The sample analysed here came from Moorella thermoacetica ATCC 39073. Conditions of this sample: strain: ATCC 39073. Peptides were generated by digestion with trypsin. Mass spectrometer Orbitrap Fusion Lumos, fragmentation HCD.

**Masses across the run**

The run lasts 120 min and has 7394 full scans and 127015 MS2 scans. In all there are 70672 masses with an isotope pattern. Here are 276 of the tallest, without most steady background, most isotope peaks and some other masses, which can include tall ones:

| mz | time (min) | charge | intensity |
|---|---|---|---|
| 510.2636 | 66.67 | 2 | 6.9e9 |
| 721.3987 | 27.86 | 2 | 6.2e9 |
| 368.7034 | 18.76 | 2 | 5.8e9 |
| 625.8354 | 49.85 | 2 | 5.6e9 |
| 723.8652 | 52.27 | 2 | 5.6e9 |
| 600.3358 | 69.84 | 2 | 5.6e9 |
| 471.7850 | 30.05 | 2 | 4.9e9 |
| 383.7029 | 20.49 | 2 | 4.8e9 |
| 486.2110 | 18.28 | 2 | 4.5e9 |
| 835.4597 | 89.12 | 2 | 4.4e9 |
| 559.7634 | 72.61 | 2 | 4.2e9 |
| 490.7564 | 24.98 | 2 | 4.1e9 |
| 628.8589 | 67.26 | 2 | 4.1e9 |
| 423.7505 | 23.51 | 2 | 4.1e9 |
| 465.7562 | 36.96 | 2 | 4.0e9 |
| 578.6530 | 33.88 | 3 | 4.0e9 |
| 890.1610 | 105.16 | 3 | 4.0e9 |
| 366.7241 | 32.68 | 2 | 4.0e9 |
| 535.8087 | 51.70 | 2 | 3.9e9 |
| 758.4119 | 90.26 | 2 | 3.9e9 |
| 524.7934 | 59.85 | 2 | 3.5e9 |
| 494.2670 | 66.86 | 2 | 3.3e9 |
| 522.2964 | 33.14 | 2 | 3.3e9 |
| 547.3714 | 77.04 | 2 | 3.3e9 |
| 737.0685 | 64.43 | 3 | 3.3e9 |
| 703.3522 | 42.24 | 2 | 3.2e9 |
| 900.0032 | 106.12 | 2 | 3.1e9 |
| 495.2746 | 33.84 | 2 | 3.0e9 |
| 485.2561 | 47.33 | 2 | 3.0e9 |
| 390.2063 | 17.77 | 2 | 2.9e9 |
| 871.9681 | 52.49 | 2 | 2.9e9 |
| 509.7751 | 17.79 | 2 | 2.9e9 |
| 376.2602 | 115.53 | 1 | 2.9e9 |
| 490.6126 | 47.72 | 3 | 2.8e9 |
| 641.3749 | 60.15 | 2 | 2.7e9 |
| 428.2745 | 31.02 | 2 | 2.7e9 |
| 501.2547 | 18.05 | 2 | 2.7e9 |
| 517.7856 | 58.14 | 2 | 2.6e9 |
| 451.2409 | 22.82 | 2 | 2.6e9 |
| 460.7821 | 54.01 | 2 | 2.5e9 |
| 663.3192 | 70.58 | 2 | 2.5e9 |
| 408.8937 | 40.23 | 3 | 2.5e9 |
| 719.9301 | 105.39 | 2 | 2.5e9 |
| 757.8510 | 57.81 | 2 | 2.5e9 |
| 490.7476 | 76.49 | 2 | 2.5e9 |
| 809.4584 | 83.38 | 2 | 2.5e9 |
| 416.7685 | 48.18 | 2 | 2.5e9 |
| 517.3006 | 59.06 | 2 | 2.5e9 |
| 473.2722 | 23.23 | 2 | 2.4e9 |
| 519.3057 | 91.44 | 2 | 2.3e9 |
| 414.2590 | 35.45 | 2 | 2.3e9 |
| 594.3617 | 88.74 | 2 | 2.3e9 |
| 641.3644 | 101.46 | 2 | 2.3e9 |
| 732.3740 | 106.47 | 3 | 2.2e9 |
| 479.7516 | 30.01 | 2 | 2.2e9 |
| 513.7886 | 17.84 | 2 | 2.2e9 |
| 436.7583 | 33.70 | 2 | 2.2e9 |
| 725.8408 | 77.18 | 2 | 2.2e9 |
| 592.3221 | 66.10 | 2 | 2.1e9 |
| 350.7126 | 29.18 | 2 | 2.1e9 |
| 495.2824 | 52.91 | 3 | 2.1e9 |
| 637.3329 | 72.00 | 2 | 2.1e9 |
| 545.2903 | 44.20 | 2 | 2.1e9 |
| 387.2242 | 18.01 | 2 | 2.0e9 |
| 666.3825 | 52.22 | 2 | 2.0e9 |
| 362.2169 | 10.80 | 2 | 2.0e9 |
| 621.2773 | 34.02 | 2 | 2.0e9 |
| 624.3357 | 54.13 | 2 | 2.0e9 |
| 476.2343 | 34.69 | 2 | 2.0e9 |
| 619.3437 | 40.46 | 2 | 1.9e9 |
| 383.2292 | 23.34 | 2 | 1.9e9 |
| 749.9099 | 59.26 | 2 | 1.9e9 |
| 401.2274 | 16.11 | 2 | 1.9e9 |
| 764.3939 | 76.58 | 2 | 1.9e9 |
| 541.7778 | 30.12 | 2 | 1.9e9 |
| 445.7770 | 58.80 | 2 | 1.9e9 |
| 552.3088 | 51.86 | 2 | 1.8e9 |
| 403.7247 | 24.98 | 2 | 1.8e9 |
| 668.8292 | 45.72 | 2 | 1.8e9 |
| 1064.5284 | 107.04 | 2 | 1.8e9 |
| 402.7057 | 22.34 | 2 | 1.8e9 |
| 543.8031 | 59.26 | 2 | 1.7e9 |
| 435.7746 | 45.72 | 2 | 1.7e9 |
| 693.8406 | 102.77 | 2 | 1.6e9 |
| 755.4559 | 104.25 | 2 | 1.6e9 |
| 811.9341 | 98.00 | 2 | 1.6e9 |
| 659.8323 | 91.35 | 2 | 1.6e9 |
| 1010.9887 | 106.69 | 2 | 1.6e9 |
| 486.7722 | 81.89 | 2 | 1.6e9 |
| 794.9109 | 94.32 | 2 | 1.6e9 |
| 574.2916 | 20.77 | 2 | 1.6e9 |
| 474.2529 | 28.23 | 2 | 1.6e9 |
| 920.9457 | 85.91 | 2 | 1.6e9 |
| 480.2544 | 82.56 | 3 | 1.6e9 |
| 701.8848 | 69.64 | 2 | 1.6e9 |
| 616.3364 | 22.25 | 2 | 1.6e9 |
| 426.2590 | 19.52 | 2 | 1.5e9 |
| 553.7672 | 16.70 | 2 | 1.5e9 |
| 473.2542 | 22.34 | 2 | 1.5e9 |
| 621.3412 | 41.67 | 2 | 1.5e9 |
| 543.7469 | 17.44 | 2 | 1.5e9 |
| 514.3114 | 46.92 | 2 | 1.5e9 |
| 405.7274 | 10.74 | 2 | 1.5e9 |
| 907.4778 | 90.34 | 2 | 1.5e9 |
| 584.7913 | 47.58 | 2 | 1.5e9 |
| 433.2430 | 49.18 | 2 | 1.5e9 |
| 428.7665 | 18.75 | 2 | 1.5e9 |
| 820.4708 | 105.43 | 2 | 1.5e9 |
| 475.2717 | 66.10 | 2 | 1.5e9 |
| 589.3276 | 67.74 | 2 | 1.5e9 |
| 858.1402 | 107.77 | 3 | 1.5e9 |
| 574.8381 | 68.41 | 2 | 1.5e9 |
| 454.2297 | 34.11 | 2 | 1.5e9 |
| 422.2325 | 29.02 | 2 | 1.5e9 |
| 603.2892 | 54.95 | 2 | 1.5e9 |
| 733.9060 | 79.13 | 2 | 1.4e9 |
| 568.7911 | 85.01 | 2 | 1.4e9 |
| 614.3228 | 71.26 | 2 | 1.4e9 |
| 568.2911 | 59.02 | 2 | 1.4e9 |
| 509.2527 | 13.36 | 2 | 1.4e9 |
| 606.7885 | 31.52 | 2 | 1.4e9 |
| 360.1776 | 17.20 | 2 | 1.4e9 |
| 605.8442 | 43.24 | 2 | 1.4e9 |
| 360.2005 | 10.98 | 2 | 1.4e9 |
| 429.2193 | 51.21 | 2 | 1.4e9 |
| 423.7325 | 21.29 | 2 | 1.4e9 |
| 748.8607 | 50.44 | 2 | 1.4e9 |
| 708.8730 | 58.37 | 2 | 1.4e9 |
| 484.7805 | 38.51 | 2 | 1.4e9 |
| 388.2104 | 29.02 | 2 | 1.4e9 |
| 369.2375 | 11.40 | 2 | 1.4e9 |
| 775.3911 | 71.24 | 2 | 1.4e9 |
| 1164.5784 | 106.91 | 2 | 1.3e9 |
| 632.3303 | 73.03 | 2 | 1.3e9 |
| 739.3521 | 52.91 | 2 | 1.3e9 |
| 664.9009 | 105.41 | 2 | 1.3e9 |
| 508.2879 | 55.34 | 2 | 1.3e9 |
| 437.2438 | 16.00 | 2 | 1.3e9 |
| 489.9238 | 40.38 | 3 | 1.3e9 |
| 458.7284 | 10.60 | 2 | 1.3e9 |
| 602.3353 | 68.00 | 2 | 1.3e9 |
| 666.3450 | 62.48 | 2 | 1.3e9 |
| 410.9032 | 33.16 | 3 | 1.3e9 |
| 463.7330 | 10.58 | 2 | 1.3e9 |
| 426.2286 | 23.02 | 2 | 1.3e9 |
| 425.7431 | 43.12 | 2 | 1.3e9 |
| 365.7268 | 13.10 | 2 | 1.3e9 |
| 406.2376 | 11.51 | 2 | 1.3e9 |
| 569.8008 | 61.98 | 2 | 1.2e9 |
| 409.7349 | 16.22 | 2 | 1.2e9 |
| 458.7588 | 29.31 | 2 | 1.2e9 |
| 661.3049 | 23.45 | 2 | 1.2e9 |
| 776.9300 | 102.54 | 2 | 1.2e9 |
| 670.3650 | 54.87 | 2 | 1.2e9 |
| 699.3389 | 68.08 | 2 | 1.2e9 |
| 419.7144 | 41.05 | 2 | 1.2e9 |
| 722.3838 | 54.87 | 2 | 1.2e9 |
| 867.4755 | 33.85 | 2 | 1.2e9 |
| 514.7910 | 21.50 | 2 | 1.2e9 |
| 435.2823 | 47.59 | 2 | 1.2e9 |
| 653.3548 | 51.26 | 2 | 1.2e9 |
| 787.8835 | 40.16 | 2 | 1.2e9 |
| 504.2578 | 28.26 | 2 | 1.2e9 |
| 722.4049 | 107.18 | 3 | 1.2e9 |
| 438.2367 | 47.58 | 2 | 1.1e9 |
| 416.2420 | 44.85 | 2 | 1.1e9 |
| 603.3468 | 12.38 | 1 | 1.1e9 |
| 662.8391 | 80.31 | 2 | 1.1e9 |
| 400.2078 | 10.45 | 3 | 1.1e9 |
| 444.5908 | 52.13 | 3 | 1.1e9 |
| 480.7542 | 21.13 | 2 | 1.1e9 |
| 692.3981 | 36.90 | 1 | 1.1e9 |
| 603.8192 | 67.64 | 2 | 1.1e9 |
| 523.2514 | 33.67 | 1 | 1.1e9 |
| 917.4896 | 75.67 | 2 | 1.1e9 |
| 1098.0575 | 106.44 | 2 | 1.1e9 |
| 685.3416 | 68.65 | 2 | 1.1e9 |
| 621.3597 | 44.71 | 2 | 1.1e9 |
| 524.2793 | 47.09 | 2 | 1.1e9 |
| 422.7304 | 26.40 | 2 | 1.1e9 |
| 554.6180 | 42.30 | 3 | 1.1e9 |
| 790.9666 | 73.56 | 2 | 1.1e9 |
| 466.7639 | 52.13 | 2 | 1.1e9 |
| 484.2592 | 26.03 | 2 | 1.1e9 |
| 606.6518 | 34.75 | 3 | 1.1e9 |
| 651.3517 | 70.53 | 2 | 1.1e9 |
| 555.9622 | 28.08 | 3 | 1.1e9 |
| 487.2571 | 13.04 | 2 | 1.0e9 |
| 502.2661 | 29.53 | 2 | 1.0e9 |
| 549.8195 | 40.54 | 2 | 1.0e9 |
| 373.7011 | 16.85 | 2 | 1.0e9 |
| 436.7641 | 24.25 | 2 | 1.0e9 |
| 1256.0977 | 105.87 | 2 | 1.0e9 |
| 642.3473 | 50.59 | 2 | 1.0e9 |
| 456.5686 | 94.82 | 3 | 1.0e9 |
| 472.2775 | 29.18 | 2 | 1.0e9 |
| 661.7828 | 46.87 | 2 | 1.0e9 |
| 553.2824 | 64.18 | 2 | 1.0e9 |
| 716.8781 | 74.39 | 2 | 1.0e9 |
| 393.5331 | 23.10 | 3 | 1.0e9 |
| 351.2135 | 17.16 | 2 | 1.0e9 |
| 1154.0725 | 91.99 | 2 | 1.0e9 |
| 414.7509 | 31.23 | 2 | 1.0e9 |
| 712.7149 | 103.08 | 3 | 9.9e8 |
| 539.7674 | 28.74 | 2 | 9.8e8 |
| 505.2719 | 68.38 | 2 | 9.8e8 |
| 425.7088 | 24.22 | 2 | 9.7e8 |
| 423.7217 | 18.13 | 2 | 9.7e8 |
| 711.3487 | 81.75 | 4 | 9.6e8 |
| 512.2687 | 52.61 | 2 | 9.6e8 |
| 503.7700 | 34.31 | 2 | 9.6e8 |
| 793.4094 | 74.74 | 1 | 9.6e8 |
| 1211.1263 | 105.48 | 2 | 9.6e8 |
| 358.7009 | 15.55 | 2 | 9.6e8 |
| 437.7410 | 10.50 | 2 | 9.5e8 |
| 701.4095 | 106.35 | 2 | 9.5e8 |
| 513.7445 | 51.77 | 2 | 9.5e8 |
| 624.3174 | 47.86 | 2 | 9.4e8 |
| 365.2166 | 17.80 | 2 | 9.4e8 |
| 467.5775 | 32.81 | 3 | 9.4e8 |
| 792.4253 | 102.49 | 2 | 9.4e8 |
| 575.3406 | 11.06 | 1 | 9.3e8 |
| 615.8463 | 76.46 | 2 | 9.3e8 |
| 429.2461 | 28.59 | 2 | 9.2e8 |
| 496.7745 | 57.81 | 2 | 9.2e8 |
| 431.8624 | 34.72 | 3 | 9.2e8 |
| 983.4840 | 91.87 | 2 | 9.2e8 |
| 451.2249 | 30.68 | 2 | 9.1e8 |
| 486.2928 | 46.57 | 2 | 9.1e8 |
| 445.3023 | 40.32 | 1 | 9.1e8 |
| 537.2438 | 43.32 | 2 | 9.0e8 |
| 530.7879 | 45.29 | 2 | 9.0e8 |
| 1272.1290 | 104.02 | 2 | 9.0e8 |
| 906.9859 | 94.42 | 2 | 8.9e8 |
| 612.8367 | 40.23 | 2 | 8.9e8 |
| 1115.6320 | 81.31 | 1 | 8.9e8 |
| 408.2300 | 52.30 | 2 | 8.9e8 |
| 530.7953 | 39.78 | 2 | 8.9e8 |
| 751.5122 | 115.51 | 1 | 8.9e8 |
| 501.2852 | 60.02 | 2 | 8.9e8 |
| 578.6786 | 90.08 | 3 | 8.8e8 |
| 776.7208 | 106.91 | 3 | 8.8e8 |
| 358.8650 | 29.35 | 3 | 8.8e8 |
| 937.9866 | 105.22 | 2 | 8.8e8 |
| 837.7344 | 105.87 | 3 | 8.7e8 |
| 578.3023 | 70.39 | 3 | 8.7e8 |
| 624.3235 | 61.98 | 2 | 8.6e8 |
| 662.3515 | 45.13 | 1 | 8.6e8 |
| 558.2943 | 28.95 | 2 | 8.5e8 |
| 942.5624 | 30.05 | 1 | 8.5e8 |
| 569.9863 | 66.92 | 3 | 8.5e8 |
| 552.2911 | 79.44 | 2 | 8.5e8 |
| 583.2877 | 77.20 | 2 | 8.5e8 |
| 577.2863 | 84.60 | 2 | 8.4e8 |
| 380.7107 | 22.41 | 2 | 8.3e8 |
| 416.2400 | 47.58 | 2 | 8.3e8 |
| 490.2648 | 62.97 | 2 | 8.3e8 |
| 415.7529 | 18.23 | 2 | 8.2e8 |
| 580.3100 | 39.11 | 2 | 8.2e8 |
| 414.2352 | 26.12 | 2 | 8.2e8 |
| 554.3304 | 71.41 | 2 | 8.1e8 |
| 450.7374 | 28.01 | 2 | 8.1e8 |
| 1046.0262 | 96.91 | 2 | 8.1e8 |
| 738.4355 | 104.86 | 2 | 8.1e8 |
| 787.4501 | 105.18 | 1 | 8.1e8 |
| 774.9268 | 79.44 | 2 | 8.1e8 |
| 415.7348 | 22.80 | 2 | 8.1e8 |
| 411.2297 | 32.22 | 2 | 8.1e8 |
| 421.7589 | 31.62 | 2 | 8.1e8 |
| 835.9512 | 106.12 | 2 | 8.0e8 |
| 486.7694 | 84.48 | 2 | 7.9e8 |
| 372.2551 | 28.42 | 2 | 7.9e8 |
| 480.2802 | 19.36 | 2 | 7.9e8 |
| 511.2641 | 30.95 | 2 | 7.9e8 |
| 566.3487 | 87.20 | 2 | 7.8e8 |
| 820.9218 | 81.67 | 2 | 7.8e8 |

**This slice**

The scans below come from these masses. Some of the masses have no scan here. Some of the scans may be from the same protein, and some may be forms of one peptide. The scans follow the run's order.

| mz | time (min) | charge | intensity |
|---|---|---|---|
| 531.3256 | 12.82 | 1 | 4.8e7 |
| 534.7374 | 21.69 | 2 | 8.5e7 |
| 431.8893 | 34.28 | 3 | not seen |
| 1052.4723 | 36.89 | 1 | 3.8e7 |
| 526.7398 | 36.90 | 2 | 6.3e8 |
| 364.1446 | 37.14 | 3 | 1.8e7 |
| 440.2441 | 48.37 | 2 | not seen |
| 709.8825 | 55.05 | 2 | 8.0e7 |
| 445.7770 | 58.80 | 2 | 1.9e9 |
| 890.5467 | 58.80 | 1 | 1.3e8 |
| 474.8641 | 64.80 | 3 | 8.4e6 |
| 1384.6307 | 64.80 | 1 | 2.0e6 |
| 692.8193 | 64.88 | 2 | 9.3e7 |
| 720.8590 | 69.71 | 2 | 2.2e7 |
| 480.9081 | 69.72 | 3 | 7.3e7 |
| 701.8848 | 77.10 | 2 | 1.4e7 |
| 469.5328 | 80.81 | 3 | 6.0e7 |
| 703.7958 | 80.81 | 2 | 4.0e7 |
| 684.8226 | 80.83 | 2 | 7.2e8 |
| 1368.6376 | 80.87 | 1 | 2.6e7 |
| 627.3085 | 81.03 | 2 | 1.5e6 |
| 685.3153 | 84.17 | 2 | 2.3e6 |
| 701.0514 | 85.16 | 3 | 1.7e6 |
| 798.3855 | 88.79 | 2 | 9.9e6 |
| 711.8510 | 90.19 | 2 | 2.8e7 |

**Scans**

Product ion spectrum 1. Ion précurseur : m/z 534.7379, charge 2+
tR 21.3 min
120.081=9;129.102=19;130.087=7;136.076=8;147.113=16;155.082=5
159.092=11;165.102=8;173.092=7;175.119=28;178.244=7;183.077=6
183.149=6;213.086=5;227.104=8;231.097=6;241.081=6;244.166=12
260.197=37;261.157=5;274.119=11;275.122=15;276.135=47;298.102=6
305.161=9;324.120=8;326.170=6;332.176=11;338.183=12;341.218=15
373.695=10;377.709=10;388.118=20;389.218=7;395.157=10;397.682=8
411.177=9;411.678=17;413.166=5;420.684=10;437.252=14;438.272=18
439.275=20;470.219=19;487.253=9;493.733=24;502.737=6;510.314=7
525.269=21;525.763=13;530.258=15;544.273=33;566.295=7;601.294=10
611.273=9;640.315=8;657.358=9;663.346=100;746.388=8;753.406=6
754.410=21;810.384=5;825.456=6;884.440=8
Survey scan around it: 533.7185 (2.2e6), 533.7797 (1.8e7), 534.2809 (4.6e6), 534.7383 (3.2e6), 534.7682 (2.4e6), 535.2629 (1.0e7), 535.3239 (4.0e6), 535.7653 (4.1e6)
Putative peptide: EEM(+15.99)PEVYR (prob. 99%)
From: Pyruvate, phosphate dikinase (Moth_0607, Q2RKV2)
Peak labels:
immonium Y 136.076
y1 175.119
a2 231.097
b2-18 241.081
internal-PEV 326.170
y5(2+) 332.176
y2 338.183
b3-18 388.118
y3 437.252
y7(2+) 470.219
precursor-64(2+) 502.737
y4 566.295
y5 663.346
y6-64 746.388
y6 810.384
Another precursor seems to contribute: EADPLGPENK, 2+, precursor 535.26. Ions: y1 147.113, y2 261.157, b4 413.166, y4 487.253, y5 544.273, y6 657.358, y7 754.410

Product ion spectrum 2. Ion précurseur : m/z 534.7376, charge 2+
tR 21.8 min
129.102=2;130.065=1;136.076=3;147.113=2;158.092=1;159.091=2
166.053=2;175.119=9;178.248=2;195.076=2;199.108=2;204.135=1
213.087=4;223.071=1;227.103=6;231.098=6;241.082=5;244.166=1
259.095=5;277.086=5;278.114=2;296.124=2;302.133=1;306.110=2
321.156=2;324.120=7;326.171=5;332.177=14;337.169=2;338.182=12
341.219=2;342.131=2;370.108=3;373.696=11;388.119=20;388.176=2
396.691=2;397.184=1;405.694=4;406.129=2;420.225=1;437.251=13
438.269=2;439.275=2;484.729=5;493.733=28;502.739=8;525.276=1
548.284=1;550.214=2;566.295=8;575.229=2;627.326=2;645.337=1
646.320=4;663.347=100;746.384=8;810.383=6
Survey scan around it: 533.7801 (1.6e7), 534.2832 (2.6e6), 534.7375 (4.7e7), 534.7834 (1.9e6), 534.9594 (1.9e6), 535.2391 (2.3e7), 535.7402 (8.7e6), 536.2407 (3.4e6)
The same precursor as scan 1 and at about the same time. Shared peaks include scan 1's y1, y2, y3, y4, y5, y5(2+) and y6.
Putative peptide: EEM(+15.99)PEVYR (prob. 99%)
From: Pyruvate, phosphate dikinase (Moth_0607, Q2RKV2)
Peak labels:
immonium Y 136.076
y1-17 158.092
y1 175.119
internal-PE-28 199.108
internal-PE 227.103
a2 231.098
b2-18 241.082
b2 259.095
internal-EM(+15.99) 277.086
y2-17 321.156
internal-PEV 326.171
y5(2+) 332.177
y2 338.182
b3-64 342.131
y6-64(2+) 373.696
b3-18 388.119
y6-18(2+) 396.691
y6-17(2+) 397.184
y6(2+) 405.694
b3 406.129
y3-17 420.225
y3 437.251
precursor-64(2+) 502.739
y4-18 548.284
y4 566.295
y5-18 645.337
y5-17 646.320
y5 663.347
y6-64 746.384
y6 810.383

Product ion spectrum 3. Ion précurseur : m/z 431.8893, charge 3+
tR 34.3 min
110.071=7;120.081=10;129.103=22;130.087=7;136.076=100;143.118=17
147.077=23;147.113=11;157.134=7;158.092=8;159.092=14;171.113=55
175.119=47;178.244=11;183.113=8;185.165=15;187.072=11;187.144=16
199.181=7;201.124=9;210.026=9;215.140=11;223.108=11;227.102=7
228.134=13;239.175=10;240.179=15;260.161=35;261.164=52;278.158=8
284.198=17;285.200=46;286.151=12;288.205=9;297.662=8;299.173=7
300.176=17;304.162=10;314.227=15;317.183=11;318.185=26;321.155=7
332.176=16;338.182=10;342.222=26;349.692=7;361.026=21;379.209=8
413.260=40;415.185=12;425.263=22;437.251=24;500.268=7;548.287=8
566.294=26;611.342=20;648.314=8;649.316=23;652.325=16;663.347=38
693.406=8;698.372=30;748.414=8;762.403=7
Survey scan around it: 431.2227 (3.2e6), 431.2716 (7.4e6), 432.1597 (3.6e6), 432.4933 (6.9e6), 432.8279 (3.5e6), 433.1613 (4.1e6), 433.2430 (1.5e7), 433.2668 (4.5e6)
Against scan 1, this peptide measures about 225.18 Da heavier. Shared peaks include that scan's y1, y2, y3, y4, y5 and y5(2+).
Putative peptide: LKEEMPEVYR (prob. 99%)
From: Pyruvate, phosphate dikinase (Moth_0607, Q2RKV2)
Peak labels:
immonium Y 136.076
y1-17 158.092
y1 175.119
y2-17 321.155
y5(2+) 332.176
y2 338.182
y3 437.251
b4 500.268
y4-18 548.287
y4 566.294
y5 663.347

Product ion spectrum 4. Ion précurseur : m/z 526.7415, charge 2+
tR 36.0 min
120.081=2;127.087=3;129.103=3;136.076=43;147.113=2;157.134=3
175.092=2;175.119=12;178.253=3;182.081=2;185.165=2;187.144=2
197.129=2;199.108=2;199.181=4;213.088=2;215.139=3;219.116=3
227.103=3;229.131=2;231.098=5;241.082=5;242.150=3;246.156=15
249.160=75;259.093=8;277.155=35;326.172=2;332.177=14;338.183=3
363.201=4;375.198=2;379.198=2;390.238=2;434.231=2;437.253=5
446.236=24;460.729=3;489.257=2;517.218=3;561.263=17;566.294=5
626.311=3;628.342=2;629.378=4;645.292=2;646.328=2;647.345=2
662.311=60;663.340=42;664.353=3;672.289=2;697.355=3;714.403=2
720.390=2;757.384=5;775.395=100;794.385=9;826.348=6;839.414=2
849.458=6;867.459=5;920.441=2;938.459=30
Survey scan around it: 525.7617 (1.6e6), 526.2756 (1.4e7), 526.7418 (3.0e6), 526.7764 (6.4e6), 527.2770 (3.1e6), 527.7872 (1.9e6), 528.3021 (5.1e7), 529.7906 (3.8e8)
Compared with scan 2, this peptide measures about 15.99 Da lighter. Shared peaks include that scan's b2, y1, y2, y3, y4 and y5(2+). Shifted by that mass: that scan's y6 to 794.385.
Putative peptide: EEMPEVYR (prob. 99%)
From: Pyruvate, phosphate dikinase (Moth_0607, Q2RKV2)
Peak labels:
immonium Y 136.076
y1 175.119
a2 231.098
b2-18 241.082
b2 259.093
internal-PEV 326.172
y5(2+) 332.177
y2 338.183
y3 437.253
y4 566.294
y6 794.385
Another precursor seems to contribute: IYLTDAEAR, 2+, precursor 526.28. Ions: y2 246.156, b2 277.155, y3 375.198, b3 390.238, y4 446.236, y5 561.263, y6 662.311, y7 775.395, y8 938.459

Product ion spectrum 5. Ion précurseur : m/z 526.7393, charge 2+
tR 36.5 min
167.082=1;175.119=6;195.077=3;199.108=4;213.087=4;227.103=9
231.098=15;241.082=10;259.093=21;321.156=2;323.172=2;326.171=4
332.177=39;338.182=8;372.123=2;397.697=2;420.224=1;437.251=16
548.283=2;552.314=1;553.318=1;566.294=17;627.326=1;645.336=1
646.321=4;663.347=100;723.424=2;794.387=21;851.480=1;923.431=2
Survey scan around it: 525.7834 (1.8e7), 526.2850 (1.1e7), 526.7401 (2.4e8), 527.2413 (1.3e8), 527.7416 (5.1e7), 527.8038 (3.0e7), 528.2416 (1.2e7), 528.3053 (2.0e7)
Same precursor as scan 4. The peaks in common include that scan's b2, y1, y2, y3, y4, y5(2+) and y6.
Putative peptide: EEMPEVYR (prob. 99%)
From: Pyruvate, phosphate dikinase (Moth_0607, Q2RKV2)
Peak labels:
y1 175.119
internal-PE-28 199.108
internal-PE 227.103
a2 231.098
b2-18 241.082
b2 259.093
y2-17 321.156
y5-18(2+) 323.172
internal-PEV 326.171
y5(2+) 332.177
y2 338.182
b3-18 372.123
y6(2+) 397.697
y3-17 420.224
y3 437.251
y4-18 548.283
y4 566.294
y5-18 645.336
y5-17 646.321
y5 663.347
y6 794.387
y7 923.431

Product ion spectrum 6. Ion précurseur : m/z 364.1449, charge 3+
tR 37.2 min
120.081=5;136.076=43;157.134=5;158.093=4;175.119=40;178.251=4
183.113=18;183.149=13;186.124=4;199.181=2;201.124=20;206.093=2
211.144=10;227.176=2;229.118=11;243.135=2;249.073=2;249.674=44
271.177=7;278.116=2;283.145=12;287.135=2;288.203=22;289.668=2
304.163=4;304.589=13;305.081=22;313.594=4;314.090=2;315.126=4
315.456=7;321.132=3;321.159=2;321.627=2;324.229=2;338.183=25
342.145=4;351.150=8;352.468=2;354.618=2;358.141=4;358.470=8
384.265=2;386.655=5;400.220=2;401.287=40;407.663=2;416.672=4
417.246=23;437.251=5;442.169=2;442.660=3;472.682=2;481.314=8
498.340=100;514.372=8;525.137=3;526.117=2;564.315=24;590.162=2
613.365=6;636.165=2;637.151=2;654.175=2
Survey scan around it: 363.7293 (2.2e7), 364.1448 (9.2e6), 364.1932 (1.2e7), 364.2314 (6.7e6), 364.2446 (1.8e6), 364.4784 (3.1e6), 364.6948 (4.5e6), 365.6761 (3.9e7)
Relative to scan 4, the neutral mass is about 37.94 Da heavier. The peaks in common include that scan's y1, y2 and y3. Moved by the same mass, divided by the ion's charge: that scan's y5(2+) to 351.150.
Putative peptide: EEMPEVYR + a calcium ion in place of two protons (+37.947 Da) (site open) (prob. 90%)
From: Pyruvate, phosphate dikinase (Moth_0607, Q2RKV2)
Peak labels:
immonium Y 136.076
y1-17 158.093
y1 175.119
y6(3+) 278.116
y7(3+) 321.132
y2-17 321.159
y2 338.183
y5-18(2+) 342.145
y5(2+) 351.150
precursor-18(3+) 358.141
precursor-17(3+) 358.470
y6-18(2+) 407.663
y6(2+) 416.672
y3 437.251
y7-17(2+) 472.682
b5-18 636.165
b5 654.175

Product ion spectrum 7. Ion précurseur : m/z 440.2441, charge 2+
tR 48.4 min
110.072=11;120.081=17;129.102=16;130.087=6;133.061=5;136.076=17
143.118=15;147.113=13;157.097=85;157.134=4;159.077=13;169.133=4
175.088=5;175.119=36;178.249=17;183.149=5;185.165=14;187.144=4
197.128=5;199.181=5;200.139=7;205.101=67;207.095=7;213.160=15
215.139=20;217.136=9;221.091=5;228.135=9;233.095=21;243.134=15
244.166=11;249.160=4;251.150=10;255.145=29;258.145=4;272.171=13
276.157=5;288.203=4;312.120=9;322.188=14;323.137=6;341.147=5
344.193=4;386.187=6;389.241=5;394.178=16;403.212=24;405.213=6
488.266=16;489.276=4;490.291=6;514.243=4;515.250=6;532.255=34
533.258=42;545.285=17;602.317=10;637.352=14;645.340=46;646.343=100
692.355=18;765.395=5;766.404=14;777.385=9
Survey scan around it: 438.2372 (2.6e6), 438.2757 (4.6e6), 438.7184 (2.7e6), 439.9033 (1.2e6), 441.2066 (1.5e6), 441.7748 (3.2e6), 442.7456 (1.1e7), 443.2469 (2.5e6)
Putative peptide: IEFTIEK (prob. 90%)
From: Pyruvate, phosphate dikinase (Moth_0607, Q2RKV2)
Peak labels:
immonium F 120.081
y1-18 129.102
y1-17 130.087
y1 147.113
a2 215.139
b2 243.134
y2-18 258.145
y2 276.157
y3 389.241
y4 490.291
y5 637.352
y6 766.404

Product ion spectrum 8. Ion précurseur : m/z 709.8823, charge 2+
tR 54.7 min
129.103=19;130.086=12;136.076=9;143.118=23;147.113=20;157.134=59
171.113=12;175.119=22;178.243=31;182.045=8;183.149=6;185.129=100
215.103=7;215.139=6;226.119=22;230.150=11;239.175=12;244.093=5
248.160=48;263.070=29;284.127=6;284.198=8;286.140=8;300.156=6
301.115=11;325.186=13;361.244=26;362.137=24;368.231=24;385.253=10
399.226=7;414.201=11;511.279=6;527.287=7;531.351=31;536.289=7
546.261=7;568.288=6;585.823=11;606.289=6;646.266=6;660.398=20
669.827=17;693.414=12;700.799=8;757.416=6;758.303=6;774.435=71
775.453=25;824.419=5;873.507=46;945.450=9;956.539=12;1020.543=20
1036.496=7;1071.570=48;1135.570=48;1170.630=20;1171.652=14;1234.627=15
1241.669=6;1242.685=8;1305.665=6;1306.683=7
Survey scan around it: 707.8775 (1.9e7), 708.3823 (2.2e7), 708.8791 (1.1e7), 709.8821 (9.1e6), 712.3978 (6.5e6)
Putative peptide: IAVDM(+15.99)VNEGLITK (prob. 99%)
From: Pyruvate, phosphate dikinase (Moth_0607, Q2RKV2)
Peak labels:
y1-18 129.103
y1-17 130.086
internal-AV-28 143.118
y1 147.113
a2 157.134
internal-AV 171.113
b2 185.129
internal-VD 215.103
internal-IT 215.139
y2-18 230.150
internal-NE 244.093
y2 248.160
internal-DM(+15.99) 263.070
b3 284.198
internal-AVD 286.140
internal-EGL 300.156
internal-NEG 301.115
y3 361.244
internal-VDM(+15.99) 362.137
b4 399.226
internal-NEGL 414.201
y5 531.351
y10-64(2+) 536.289
b5 546.261
y10(2+) 568.288
y6 660.398
y7-17 757.416
y7 774.435
b8-64 824.419
y8 873.507
b9 945.450
y9-64 956.539
y9 1020.543
y10-64 1071.570
y10 1135.570
y11 1234.627
y12 1305.665

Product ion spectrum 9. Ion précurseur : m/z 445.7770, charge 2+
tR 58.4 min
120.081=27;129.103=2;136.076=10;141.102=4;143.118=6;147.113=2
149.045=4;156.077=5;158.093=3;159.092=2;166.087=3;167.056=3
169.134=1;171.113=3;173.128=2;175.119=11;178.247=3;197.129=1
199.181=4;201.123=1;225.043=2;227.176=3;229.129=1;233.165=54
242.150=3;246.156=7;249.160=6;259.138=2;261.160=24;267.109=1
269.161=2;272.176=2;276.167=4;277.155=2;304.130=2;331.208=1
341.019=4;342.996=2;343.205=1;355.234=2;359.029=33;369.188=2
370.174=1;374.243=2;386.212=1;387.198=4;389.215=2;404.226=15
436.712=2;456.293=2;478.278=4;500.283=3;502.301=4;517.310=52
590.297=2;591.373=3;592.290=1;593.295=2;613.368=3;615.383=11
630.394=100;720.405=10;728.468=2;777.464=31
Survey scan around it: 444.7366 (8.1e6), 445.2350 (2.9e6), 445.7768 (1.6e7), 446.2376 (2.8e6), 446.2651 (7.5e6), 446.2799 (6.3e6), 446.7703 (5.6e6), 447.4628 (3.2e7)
Putative peptide: LFILQTR (prob. 99%)
From: Pyruvate, phosphate dikinase (Moth_0607, Q2RKV2)
Peak labels:
immonium F 120.081
y1-17 158.093
y1 175.119
internal-IL-28 199.181
internal-IL 227.176
a2 233.165
internal-LQ 242.150
y2-17 259.138
b2 261.160
y2 276.167
internal-ILQ 355.234
b3 374.243
y3-18 386.212
y3-17 387.198
y3 404.226
y4-17 500.283
internal-FILQ 502.301
y4 517.310
y5-17 613.368
b5 615.383
y5 630.394
y6 777.464

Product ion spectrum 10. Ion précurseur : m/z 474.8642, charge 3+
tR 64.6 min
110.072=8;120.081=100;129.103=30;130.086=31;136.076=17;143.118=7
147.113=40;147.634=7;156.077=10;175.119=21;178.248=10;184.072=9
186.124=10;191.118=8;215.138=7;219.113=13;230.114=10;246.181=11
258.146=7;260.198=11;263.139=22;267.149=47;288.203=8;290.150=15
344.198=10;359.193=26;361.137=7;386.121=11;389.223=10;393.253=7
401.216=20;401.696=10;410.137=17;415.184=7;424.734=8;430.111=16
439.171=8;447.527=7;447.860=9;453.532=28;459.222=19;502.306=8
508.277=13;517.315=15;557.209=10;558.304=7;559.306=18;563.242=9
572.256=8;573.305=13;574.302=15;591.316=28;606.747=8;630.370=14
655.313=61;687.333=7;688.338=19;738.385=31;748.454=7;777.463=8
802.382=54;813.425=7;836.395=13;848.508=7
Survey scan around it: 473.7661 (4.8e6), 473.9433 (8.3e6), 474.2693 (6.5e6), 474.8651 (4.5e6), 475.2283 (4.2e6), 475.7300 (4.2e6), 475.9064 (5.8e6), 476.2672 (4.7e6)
Putative peptide: unassigned

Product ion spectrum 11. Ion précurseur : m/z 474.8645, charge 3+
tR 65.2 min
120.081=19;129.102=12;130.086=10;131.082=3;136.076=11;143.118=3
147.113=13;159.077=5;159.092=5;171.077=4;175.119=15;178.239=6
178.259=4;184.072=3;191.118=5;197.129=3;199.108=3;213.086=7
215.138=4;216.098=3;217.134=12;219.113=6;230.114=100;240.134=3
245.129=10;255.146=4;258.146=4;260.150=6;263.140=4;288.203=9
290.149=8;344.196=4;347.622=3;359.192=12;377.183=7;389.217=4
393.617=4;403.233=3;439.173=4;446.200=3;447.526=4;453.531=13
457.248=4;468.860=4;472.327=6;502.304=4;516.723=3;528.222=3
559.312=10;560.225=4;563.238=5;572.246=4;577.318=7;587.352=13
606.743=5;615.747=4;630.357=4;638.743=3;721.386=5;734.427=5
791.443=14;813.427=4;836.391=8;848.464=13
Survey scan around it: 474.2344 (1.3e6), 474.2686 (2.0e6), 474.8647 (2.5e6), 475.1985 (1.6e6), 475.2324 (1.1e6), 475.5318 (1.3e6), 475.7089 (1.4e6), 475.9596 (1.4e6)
Putative peptide: DM(+15.99)QDIEFTIEK + a calcium ion in place of two protons (+37.947 Da) (site open) (prob. 25%)
From: Pyruvate, phosphate dikinase (Moth_0607, Q2RKV2), if the peptide is right
Peak labels:
immonium F 120.081
y1-18 129.102
y1-17 130.086
y1 147.113
y2-18 258.146
precursor-64(3+) 453.531
precursor-18(3+) 468.860
y8(2+) 516.723
y9-17(2+) 572.246

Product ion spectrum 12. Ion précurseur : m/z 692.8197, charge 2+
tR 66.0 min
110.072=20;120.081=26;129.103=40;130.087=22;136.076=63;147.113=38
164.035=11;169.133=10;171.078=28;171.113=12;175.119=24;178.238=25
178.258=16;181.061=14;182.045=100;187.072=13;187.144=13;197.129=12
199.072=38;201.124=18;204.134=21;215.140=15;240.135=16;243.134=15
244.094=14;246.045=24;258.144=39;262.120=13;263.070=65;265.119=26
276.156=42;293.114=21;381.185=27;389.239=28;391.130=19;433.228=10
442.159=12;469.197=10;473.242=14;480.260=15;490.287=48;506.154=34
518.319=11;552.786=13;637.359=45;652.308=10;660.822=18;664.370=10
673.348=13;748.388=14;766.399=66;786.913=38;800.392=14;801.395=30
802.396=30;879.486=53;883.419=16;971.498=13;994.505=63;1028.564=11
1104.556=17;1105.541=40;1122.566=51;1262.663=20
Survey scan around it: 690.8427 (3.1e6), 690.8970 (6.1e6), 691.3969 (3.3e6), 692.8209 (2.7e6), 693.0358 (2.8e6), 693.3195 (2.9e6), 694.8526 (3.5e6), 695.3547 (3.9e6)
Against scan 7, the neutral mass is about 505.15 Da heavier. The peaks in common include scan 7's y1, y2, y3, y4, y5 and y6.
Putative peptide: DM(+15.99)QDIEFTIEK (prob. 99%)
From: Pyruvate, phosphate dikinase (Moth_0607, Q2RKV2)
Peak labels:
immonium F 120.081
y1-18 129.103
y1-17 130.087
y1 147.113
internal-TI-28 187.144
internal-TI-18 197.129
b2-64 199.072
internal-TI 215.140
internal-IE 243.134
internal-QD 244.094
y2-18 258.144
b2 263.070
y2 276.156
y3 389.239
b3 391.130
b4-64 442.159
y4 490.287
b4 506.154
y9-18(2+) 552.786
y5 637.359
precursor-64(2+) 660.822
y6-18 748.388
y6 766.399
y7 879.486
y8 994.505
y9-18 1104.556
y9-17 1105.541
y9 1122.566

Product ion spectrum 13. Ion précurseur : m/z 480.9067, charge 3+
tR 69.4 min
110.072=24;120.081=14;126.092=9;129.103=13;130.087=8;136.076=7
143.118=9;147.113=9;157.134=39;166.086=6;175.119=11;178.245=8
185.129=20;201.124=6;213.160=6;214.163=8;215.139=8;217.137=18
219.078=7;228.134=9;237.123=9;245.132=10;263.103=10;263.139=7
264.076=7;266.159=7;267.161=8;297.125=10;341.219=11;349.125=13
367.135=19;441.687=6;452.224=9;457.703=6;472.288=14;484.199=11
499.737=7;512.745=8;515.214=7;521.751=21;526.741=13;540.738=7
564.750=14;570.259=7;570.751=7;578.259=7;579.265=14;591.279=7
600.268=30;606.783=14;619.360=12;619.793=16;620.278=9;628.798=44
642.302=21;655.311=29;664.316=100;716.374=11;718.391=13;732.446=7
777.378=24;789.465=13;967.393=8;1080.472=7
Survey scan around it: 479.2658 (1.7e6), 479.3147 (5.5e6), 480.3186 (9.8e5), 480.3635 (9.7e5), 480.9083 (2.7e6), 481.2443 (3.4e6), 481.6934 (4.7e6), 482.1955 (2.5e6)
Against scan 8, this peptide measures about 21.95 Da heavier. Shared peaks include that scan's b2 and y1. Moved by the same mass, divided by the ion's charge: that scan's b9 to 967.393, y10(2+) to 579.265.
Putative peptide: IAVDMVNEGLITK with a calcium ion in place of two protons (+37.947 Da); the site is not settled (prob. 90%)
From: Pyruvate, phosphate dikinase (Moth_0607, Q2RKV2)
Peak labels:
y1-18 129.103
y1-17 130.087
y1 147.113
a2 157.134
b2 185.129
y9-18(2+) 512.745
y9(2+) 521.751
y10-18(2+) 570.259
y10-17(2+) 570.751
y10(2+) 579.265
y11-18(2+) 619.793
y11(2+) 628.798
y12-18(2+) 655.311
y12(2+) 664.316
b9 967.393
b10 1080.472

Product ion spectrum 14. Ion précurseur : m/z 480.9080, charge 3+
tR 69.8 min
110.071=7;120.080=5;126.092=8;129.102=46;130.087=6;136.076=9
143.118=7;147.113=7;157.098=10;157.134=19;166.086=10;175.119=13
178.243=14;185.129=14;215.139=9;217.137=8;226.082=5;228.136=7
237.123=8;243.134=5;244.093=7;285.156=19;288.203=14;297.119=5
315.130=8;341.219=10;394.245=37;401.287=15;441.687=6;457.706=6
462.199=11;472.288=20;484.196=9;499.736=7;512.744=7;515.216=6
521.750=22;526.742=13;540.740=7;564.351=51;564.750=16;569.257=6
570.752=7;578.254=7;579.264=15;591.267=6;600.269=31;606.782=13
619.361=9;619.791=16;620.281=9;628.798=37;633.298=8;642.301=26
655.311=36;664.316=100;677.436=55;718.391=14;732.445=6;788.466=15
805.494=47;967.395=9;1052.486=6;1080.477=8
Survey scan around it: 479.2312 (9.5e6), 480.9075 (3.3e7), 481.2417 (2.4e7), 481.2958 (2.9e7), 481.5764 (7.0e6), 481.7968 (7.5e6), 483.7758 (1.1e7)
The same precursor as scan 13 and at about the same time. Recurring here: scan 13's b2, b9, b10, y1, y9(2+), y10(2+), y11(2+) and y12(2+).
Putative peptide: IAVDMVNEGLITK with a calcium ion in place of two protons (+37.947 Da); the site is not settled (prob. 90%)
From: Pyruvate, phosphate dikinase (Moth_0607, Q2RKV2)
Peak labels:
y1-18 129.102
y1-17 130.087
y1 147.113
a2 157.134
b2 185.129
y9-18(2+) 512.744
y9(2+) 521.750
y10-17(2+) 570.752
y10(2+) 579.264
y11-18(2+) 619.791
y11-17(2+) 620.281
y11(2+) 628.798
y12-18(2+) 655.311
y12(2+) 664.316
b9 967.395
b10 1080.477

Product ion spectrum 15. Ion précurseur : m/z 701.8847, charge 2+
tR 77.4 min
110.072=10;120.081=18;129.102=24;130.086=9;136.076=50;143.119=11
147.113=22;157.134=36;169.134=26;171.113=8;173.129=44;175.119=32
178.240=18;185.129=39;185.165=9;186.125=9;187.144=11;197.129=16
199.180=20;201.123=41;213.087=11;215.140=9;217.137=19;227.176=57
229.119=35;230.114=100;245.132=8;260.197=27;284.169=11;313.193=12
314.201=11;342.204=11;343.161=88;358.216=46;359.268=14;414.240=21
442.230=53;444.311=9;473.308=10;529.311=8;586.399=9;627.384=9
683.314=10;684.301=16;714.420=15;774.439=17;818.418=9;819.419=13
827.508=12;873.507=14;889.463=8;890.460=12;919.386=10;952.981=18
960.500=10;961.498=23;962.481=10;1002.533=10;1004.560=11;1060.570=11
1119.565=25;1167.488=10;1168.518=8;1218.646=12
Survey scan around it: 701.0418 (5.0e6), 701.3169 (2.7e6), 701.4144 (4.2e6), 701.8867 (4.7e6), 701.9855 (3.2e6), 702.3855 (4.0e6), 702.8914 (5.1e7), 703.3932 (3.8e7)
Compared with scan 8, this peptide measures about 16.00 Da lighter. Shared peaks include that scan's b2, y1, y7 and y8. Shifted by that mass: scan 8's y9 to 1004.560, y10 to 1119.565, y11 to 1218.646.
Putative peptide: IAVDMVNEGLITK (prob. 90%)
From: Pyruvate, phosphate dikinase (Moth_0607, Q2RKV2)
Peak labels:
y1-18 129.102
y1-17 130.086
y1 147.113
a2 157.134
b2 185.129
y7 774.439
y8 873.507
y9 1004.560
y10 1119.565
y11 1218.646

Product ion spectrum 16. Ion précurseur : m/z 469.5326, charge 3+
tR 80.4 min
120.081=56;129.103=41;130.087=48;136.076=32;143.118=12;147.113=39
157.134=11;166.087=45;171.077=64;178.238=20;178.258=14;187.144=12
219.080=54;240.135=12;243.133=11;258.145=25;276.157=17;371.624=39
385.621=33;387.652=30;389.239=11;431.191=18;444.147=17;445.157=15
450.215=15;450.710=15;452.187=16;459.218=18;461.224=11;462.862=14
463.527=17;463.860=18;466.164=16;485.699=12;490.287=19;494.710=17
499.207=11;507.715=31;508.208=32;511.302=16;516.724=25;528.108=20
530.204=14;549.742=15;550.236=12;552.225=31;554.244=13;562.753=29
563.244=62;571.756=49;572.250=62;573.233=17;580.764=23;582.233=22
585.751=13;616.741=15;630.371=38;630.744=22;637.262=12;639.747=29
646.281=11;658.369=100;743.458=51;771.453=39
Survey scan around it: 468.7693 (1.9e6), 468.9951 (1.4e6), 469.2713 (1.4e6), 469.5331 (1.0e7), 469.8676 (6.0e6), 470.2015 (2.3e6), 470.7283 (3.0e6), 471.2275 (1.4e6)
Compared with scan 12, the neutral mass is about 21.95 Da heavier. The peaks in common include that scan's y1, y2, y3 and y4. Moved by the same mass: that scan's b4 to 528.108.
Putative peptide: DMQDIEFTIEK and a calcium ion in place of two protons (+37.947 Da), position not fixed by the fragments (prob. 90%)
From: Pyruvate, phosphate dikinase (Moth_0607, Q2RKV2)
Peak labels:
immonium F 120.081
y1-18 129.103
y1-17 130.087
y1 147.113
a2 219.080
y2-18 258.145
y2 276.157
y3 389.239
y10(3+) 431.191
precursor-18(3+) 463.527
precursor-17(3+) 463.860
y4 490.287
b4 528.108
y9-18(2+) 571.756
y9-17(2+) 572.250
y9(2+) 580.764
y10(2+) 646.281

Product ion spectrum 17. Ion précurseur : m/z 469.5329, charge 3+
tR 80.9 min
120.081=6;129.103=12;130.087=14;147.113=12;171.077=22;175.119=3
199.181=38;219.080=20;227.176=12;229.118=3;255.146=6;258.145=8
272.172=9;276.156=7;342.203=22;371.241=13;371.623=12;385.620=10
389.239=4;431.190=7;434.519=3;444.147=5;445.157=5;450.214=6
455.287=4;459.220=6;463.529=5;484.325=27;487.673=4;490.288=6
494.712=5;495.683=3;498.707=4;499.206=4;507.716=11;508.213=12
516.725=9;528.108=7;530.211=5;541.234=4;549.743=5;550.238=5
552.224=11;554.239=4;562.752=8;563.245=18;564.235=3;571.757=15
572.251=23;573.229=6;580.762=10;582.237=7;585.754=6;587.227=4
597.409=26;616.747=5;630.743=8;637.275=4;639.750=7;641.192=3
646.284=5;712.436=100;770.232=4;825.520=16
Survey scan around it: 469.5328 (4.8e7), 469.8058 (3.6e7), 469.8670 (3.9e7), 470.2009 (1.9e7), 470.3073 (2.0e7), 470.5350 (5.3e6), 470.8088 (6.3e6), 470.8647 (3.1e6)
Same precursor as scan 16. Recurring here: that scan's b4, y1, y2, y3, y4, y9(2+), y10(2+) and y10(3+).
Putative peptide: DMQDIEFTIEK with a calcium ion in place of two protons (+37.947 Da); the site is not settled (prob. 90%)
From: Pyruvate, phosphate dikinase (Moth_0607, Q2RKV2)
Peak labels:
immonium F 120.081
y1-18 129.103
y1-17 130.087
y1 147.113
a2 219.080
y2-18 258.145
y2 276.156
y3 389.239
y10(3+) 431.190
precursor-18(3+) 463.529
y4 490.288
b4 528.108
y9-18(2+) 571.757
y9-17(2+) 572.251
y9(2+) 580.762
y10-18(2+) 637.275
b5 641.192
y10(2+) 646.284
b6 770.232

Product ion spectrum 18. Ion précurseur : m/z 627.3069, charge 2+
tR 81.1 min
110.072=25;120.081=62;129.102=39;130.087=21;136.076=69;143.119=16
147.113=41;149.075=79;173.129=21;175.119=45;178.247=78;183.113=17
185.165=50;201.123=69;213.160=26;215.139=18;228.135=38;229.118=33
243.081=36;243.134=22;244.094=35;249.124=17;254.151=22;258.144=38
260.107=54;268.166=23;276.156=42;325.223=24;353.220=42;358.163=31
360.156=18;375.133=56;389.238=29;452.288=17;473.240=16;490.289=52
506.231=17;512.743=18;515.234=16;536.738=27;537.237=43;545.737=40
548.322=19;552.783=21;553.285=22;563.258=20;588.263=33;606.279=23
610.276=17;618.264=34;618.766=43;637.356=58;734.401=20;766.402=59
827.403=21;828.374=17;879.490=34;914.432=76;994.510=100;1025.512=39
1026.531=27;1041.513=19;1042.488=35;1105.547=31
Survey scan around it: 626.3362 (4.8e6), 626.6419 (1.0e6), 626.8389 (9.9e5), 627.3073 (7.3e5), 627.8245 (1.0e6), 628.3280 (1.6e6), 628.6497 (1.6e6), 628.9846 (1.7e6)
Compared with scan 7, this peptide measures about 374.13 Da heavier. Recurring here: scan 7's y1, y2, y3, y4, y5 and y6.
Putative peptide: MQDIEFTIEK (prob. 99%)
From: Pyruvate, phosphate dikinase (Moth_0607, Q2RKV2)
Peak labels:
immonium F 120.081
y1-18 129.102
y1-17 130.087
y1 147.113
b2-17 243.081
y2-18 258.144
b2 260.107
y2 276.156
internal-DIE 358.163
b3 375.133
y3 389.238
y4 490.289
y9-18(2+) 552.783
y9-18(2+) isotope 553.285
y5 637.356
y6 766.402
y7 879.490
y8 994.510
y9-17 1105.547

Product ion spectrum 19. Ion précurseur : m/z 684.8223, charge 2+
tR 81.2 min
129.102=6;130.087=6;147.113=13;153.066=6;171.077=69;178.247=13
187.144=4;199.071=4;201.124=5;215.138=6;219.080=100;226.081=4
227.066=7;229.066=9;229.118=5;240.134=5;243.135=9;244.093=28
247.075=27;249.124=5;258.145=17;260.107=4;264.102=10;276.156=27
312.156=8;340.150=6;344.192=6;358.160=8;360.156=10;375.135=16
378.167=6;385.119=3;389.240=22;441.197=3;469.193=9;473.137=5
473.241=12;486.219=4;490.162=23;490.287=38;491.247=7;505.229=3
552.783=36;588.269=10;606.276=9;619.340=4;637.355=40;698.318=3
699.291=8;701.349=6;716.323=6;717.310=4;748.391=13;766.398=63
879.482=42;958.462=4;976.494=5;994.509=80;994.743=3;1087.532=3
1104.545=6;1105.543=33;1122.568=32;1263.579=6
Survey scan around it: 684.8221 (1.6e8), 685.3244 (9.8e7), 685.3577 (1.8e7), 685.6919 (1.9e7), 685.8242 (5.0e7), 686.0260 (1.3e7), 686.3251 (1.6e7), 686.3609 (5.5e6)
Compared with scan 12, this peptide measures about 15.99 Da lighter. Recurring here: that scan's y2, y3, y4, y5, y6, y7, y8 and y9. Moved by the same mass: scan 12's b2 to 247.075, b3 to 375.135, b4 to 490.162.
Putative peptide: DMQDIEFTIEK (prob. 99%)
From: Pyruvate, phosphate dikinase (Moth_0607, Q2RKV2)
Peak labels:
y1-18 129.102
y1-17 130.087
y1 147.113
internal-TI-28 187.144
internal-DI-28 201.124
internal-TI 215.138
a2 219.080
b2-18 229.066
internal-DI 229.118
internal-IE 243.135
internal-QD 244.093
b2 247.075
internal-FT 249.124
y2-18 258.145
internal-MQ 260.107
y2 276.156
internal-DIE-18 340.150
internal-DIE 358.160
internal-EFT-18 360.156
b3 375.135
internal-EFT 378.167
y3 389.240
b4-17 473.137
internal-QDIE 486.219
b4 490.162
y4 490.287
internal-IEFT 491.247
internal-DIEF 505.229
y9-18(2+) 552.783
y5-18 619.340
y5 637.355
y6-18 748.391
y6 766.398
y7 879.482
y8-18 976.494
y8 994.509
y9-17 1105.543
y9 1122.568

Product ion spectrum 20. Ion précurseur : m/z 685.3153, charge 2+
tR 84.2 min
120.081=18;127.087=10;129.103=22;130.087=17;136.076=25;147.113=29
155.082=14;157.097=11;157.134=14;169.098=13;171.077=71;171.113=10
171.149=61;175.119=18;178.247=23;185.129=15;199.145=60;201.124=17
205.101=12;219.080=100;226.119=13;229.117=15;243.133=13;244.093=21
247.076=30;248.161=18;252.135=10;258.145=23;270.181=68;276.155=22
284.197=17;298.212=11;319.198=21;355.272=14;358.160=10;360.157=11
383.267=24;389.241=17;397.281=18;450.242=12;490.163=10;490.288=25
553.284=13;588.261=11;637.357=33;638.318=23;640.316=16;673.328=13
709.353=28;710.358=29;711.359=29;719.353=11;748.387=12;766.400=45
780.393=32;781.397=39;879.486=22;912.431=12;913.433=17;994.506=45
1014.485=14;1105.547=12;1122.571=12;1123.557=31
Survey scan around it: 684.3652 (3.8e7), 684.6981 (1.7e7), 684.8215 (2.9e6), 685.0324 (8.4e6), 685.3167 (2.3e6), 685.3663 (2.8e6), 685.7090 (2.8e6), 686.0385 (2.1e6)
Putative peptide: DMQDIEFTIEK via the M+1 peak (prob. 55%); DMQ(+0.98)DIEFTIEK (prob. 30%)
From: Pyruvate, phosphate dikinase (Moth_0607, Q2RKV2)
Peak labels for the first candidate:
immonium F 120.081
y1-18 129.103
y1-17 130.087
y1 147.113
a2 219.080
b2 247.076
y2-18 258.145
y2 276.155
internal-DIE 358.160
y3 389.241
b4 490.163
y4 490.288
y5 637.357
y6-18 748.387
y6 766.400
y7 879.486
y8 994.506
y9-17 1105.547
y9 1122.571

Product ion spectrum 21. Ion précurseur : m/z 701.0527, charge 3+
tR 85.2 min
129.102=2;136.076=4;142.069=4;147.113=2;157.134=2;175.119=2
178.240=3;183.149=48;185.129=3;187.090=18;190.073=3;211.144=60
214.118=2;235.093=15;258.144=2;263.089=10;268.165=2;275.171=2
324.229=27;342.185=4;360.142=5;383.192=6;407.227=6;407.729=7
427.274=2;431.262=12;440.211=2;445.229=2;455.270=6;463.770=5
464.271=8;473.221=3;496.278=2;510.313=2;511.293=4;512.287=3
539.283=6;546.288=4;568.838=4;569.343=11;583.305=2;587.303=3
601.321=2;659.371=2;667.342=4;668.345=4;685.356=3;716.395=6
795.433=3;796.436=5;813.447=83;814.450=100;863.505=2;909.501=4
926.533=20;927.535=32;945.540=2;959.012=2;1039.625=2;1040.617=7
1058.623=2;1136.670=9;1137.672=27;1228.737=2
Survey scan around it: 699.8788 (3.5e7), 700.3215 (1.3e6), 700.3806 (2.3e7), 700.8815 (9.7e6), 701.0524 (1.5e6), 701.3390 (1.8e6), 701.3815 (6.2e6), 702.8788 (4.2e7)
Putative peptide: IAVDMVNEGLITKEEAVLR via the M+1 peak (prob. 75%)
From: Pyruvate, phosphate dikinase (Moth_0607, Q2RKV2), if the peptide is right
Peak labels:
a2 157.134
y1 175.119
b2 185.129
y8-18(2+) 464.271
y5-18 569.343
y6 716.395
y8-18 927.535
y8 945.540
y9-18 1040.617
y9 1058.623
y11 1228.737

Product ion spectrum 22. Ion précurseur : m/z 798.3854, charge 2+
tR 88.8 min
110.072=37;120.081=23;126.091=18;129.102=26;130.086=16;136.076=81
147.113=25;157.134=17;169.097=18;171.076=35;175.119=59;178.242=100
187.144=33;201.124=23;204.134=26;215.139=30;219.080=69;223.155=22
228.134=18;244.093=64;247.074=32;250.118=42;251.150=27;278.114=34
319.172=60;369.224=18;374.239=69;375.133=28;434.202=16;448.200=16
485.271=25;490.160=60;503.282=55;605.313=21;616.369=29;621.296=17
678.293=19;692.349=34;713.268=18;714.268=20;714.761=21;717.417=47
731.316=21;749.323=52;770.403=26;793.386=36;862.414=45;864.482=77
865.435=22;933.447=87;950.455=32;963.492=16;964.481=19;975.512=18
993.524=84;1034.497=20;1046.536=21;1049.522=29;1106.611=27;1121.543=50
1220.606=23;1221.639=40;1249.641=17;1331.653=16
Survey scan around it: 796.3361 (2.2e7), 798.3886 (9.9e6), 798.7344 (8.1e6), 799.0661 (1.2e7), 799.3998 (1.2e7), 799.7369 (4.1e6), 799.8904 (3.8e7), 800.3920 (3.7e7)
Relative to scan 19, the neutral mass is about 227.13 Da heavier. The peaks in common include scan 19's b2, b3, b4 and y1. Shifted by that mass: scan 19's y2 to 503.282 (y4 here), y3 to 616.369 (y5 here), y4 to 717.417 (y6 here), y5 to 864.482 (y7 here), y6 to 993.524 (y8 here).
Putative peptide: DMQDIEFTIEK(+42.01)GK (prob. 90%)
From: Pyruvate, phosphate dikinase (Moth_0607, Q2RKV2)
Peak labels:
immonium F 120.081
immonium K(ac)-17 126.091
y1-18 129.102
y1-17 130.086
y1 147.113
y2 204.134
a2 219.080
b2 247.074
y3 374.239
b3 375.133
y4-18 485.271
b4 490.160
y4 503.282
y5 616.369
y6 717.417
y7 864.482
y8-18 975.512
y8 993.524
y9 1106.611
y10 1221.639

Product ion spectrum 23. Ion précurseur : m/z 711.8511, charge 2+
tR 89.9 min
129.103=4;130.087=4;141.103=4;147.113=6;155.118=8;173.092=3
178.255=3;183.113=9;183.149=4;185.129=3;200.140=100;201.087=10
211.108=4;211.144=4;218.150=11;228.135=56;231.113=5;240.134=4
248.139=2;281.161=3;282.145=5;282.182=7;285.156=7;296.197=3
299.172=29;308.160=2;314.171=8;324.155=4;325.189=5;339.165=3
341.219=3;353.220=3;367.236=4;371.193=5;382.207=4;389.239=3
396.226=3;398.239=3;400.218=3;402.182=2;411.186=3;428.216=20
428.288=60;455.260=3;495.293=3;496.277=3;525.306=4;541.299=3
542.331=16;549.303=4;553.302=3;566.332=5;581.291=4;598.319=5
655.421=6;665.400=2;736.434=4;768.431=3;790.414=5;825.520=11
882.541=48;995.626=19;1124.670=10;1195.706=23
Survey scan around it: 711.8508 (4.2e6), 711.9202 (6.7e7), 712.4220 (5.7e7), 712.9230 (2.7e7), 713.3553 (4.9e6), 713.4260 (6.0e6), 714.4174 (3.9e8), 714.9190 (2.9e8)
Putative peptide: QFEDIC(+57.02)QLLEK (prob. 90%)
From: Pyruvate, phosphate dikinase (Moth_0607, Q2RKV2)
Peak labels:
y1-18 129.103
y1-17 130.087
y1 147.113
a2 248.139
y3 389.239
y6 790.414
Another precursor seems to contribute: NIAELGIGLNPLAK, 2+, precursor 711.92. Ions: y2 218.150, b2 228.135, b3 299.172, b4 428.216, y4 428.288, b5 541.299, y5 542.331, b6 598.319, y8 825.520, y9 882.541, y10 995.626, y11 1124.670, y12 1195.706

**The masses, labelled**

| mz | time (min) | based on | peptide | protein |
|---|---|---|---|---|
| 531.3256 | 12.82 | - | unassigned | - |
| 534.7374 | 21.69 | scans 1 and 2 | EEM(+15.99)PEVYR | Pyruvate, phosphate dikinase (Q2RKV2) |
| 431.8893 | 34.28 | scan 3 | LKEEMPEVYR | Pyruvate, phosphate dikinase (Q2RKV2) |
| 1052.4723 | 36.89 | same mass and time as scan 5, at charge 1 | EEMPEVYR | Pyruvate, phosphate dikinase (Q2RKV2) |
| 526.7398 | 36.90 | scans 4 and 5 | EEMPEVYR | Pyruvate, phosphate dikinase (Q2RKV2) |
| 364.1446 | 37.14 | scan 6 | EEMPEVYR, carrying a calcium ion in place of two protons (+37.947 Da) at an undetermined site | Pyruvate, phosphate dikinase (Q2RKV2) |
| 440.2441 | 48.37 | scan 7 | IEFTIEK | Pyruvate, phosphate dikinase (Q2RKV2) |
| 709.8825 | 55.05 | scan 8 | IAVDM(+15.99)VNEGLITK | Pyruvate, phosphate dikinase (Q2RKV2) |
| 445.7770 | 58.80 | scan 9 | LFILQTR | Pyruvate, phosphate dikinase (Q2RKV2) |
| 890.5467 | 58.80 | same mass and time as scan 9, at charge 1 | LFILQTR | Pyruvate, phosphate dikinase (Q2RKV2) |
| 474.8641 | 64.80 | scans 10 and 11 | DM(+15.99)QDIEFTIEK plus a calcium ion in place of two protons (+37.947 Da), site not determined (only a guess) | Pyruvate, phosphate dikinase (Q2RKV2), if the peptide is right |
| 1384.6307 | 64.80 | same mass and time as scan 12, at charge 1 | DM(+15.99)QDIEFTIEK | Pyruvate, phosphate dikinase (Q2RKV2) |
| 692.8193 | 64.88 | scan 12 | DM(+15.99)QDIEFTIEK | Pyruvate, phosphate dikinase (Q2RKV2) |
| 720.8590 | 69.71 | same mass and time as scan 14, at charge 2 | IAVDMVNEGLITK plus a calcium ion in place of two protons (+37.947 Da), site not determined | Pyruvate, phosphate dikinase (Q2RKV2) |
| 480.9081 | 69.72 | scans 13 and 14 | IAVDMVNEGLITK, carrying a calcium ion in place of two protons (+37.947 Da) at an undetermined site | Pyruvate, phosphate dikinase (Q2RKV2) |
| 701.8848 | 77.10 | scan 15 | IAVDMVNEGLITK | Pyruvate, phosphate dikinase (Q2RKV2) |
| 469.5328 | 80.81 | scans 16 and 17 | DMQDIEFTIEK, carrying a calcium ion in place of two protons (+37.947 Da) at an undetermined site | Pyruvate, phosphate dikinase (Q2RKV2) |
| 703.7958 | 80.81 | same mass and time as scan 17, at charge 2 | DMQDIEFTIEK and a calcium ion in place of two protons (+37.947 Da), position not fixed by the fragments | Pyruvate, phosphate dikinase (Q2RKV2) |
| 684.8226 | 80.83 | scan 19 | DMQDIEFTIEK | Pyruvate, phosphate dikinase (Q2RKV2) |
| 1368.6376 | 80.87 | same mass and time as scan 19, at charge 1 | DMQDIEFTIEK | Pyruvate, phosphate dikinase (Q2RKV2) |
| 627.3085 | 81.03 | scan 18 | MQDIEFTIEK | Pyruvate, phosphate dikinase (Q2RKV2) |
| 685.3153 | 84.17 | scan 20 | DMQDIEFTIEK via the M+1 peak (uncertain) | Pyruvate, phosphate dikinase (Q2RKV2) |
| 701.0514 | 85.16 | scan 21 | IAVDMVNEGLITKEEAVLR via the M+1 peak (uncertain) | Pyruvate, phosphate dikinase (Q2RKV2), if the peptide is right |
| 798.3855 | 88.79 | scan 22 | DMQDIEFTIEK(+42.01)GK | Pyruvate, phosphate dikinase (Q2RKV2) |
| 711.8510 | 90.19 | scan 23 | QFEDIC(+57.02)QLLEK | Pyruvate, phosphate dikinase (Q2RKV2) |

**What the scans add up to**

- Scans 1, 2, 3, 4, 5, 6, 7, 8, 9, 12, 13, 14, 15, 16, 17, 18, 19, 20, 22 and 23: 9 peptides of Pyruvate, phosphate dikinase (Moth_0607, Q2RKV2). These scans cover residues 295-315, 319-338 and 350-362 of its 884 residues. Scans 11 and 21 may belong here too.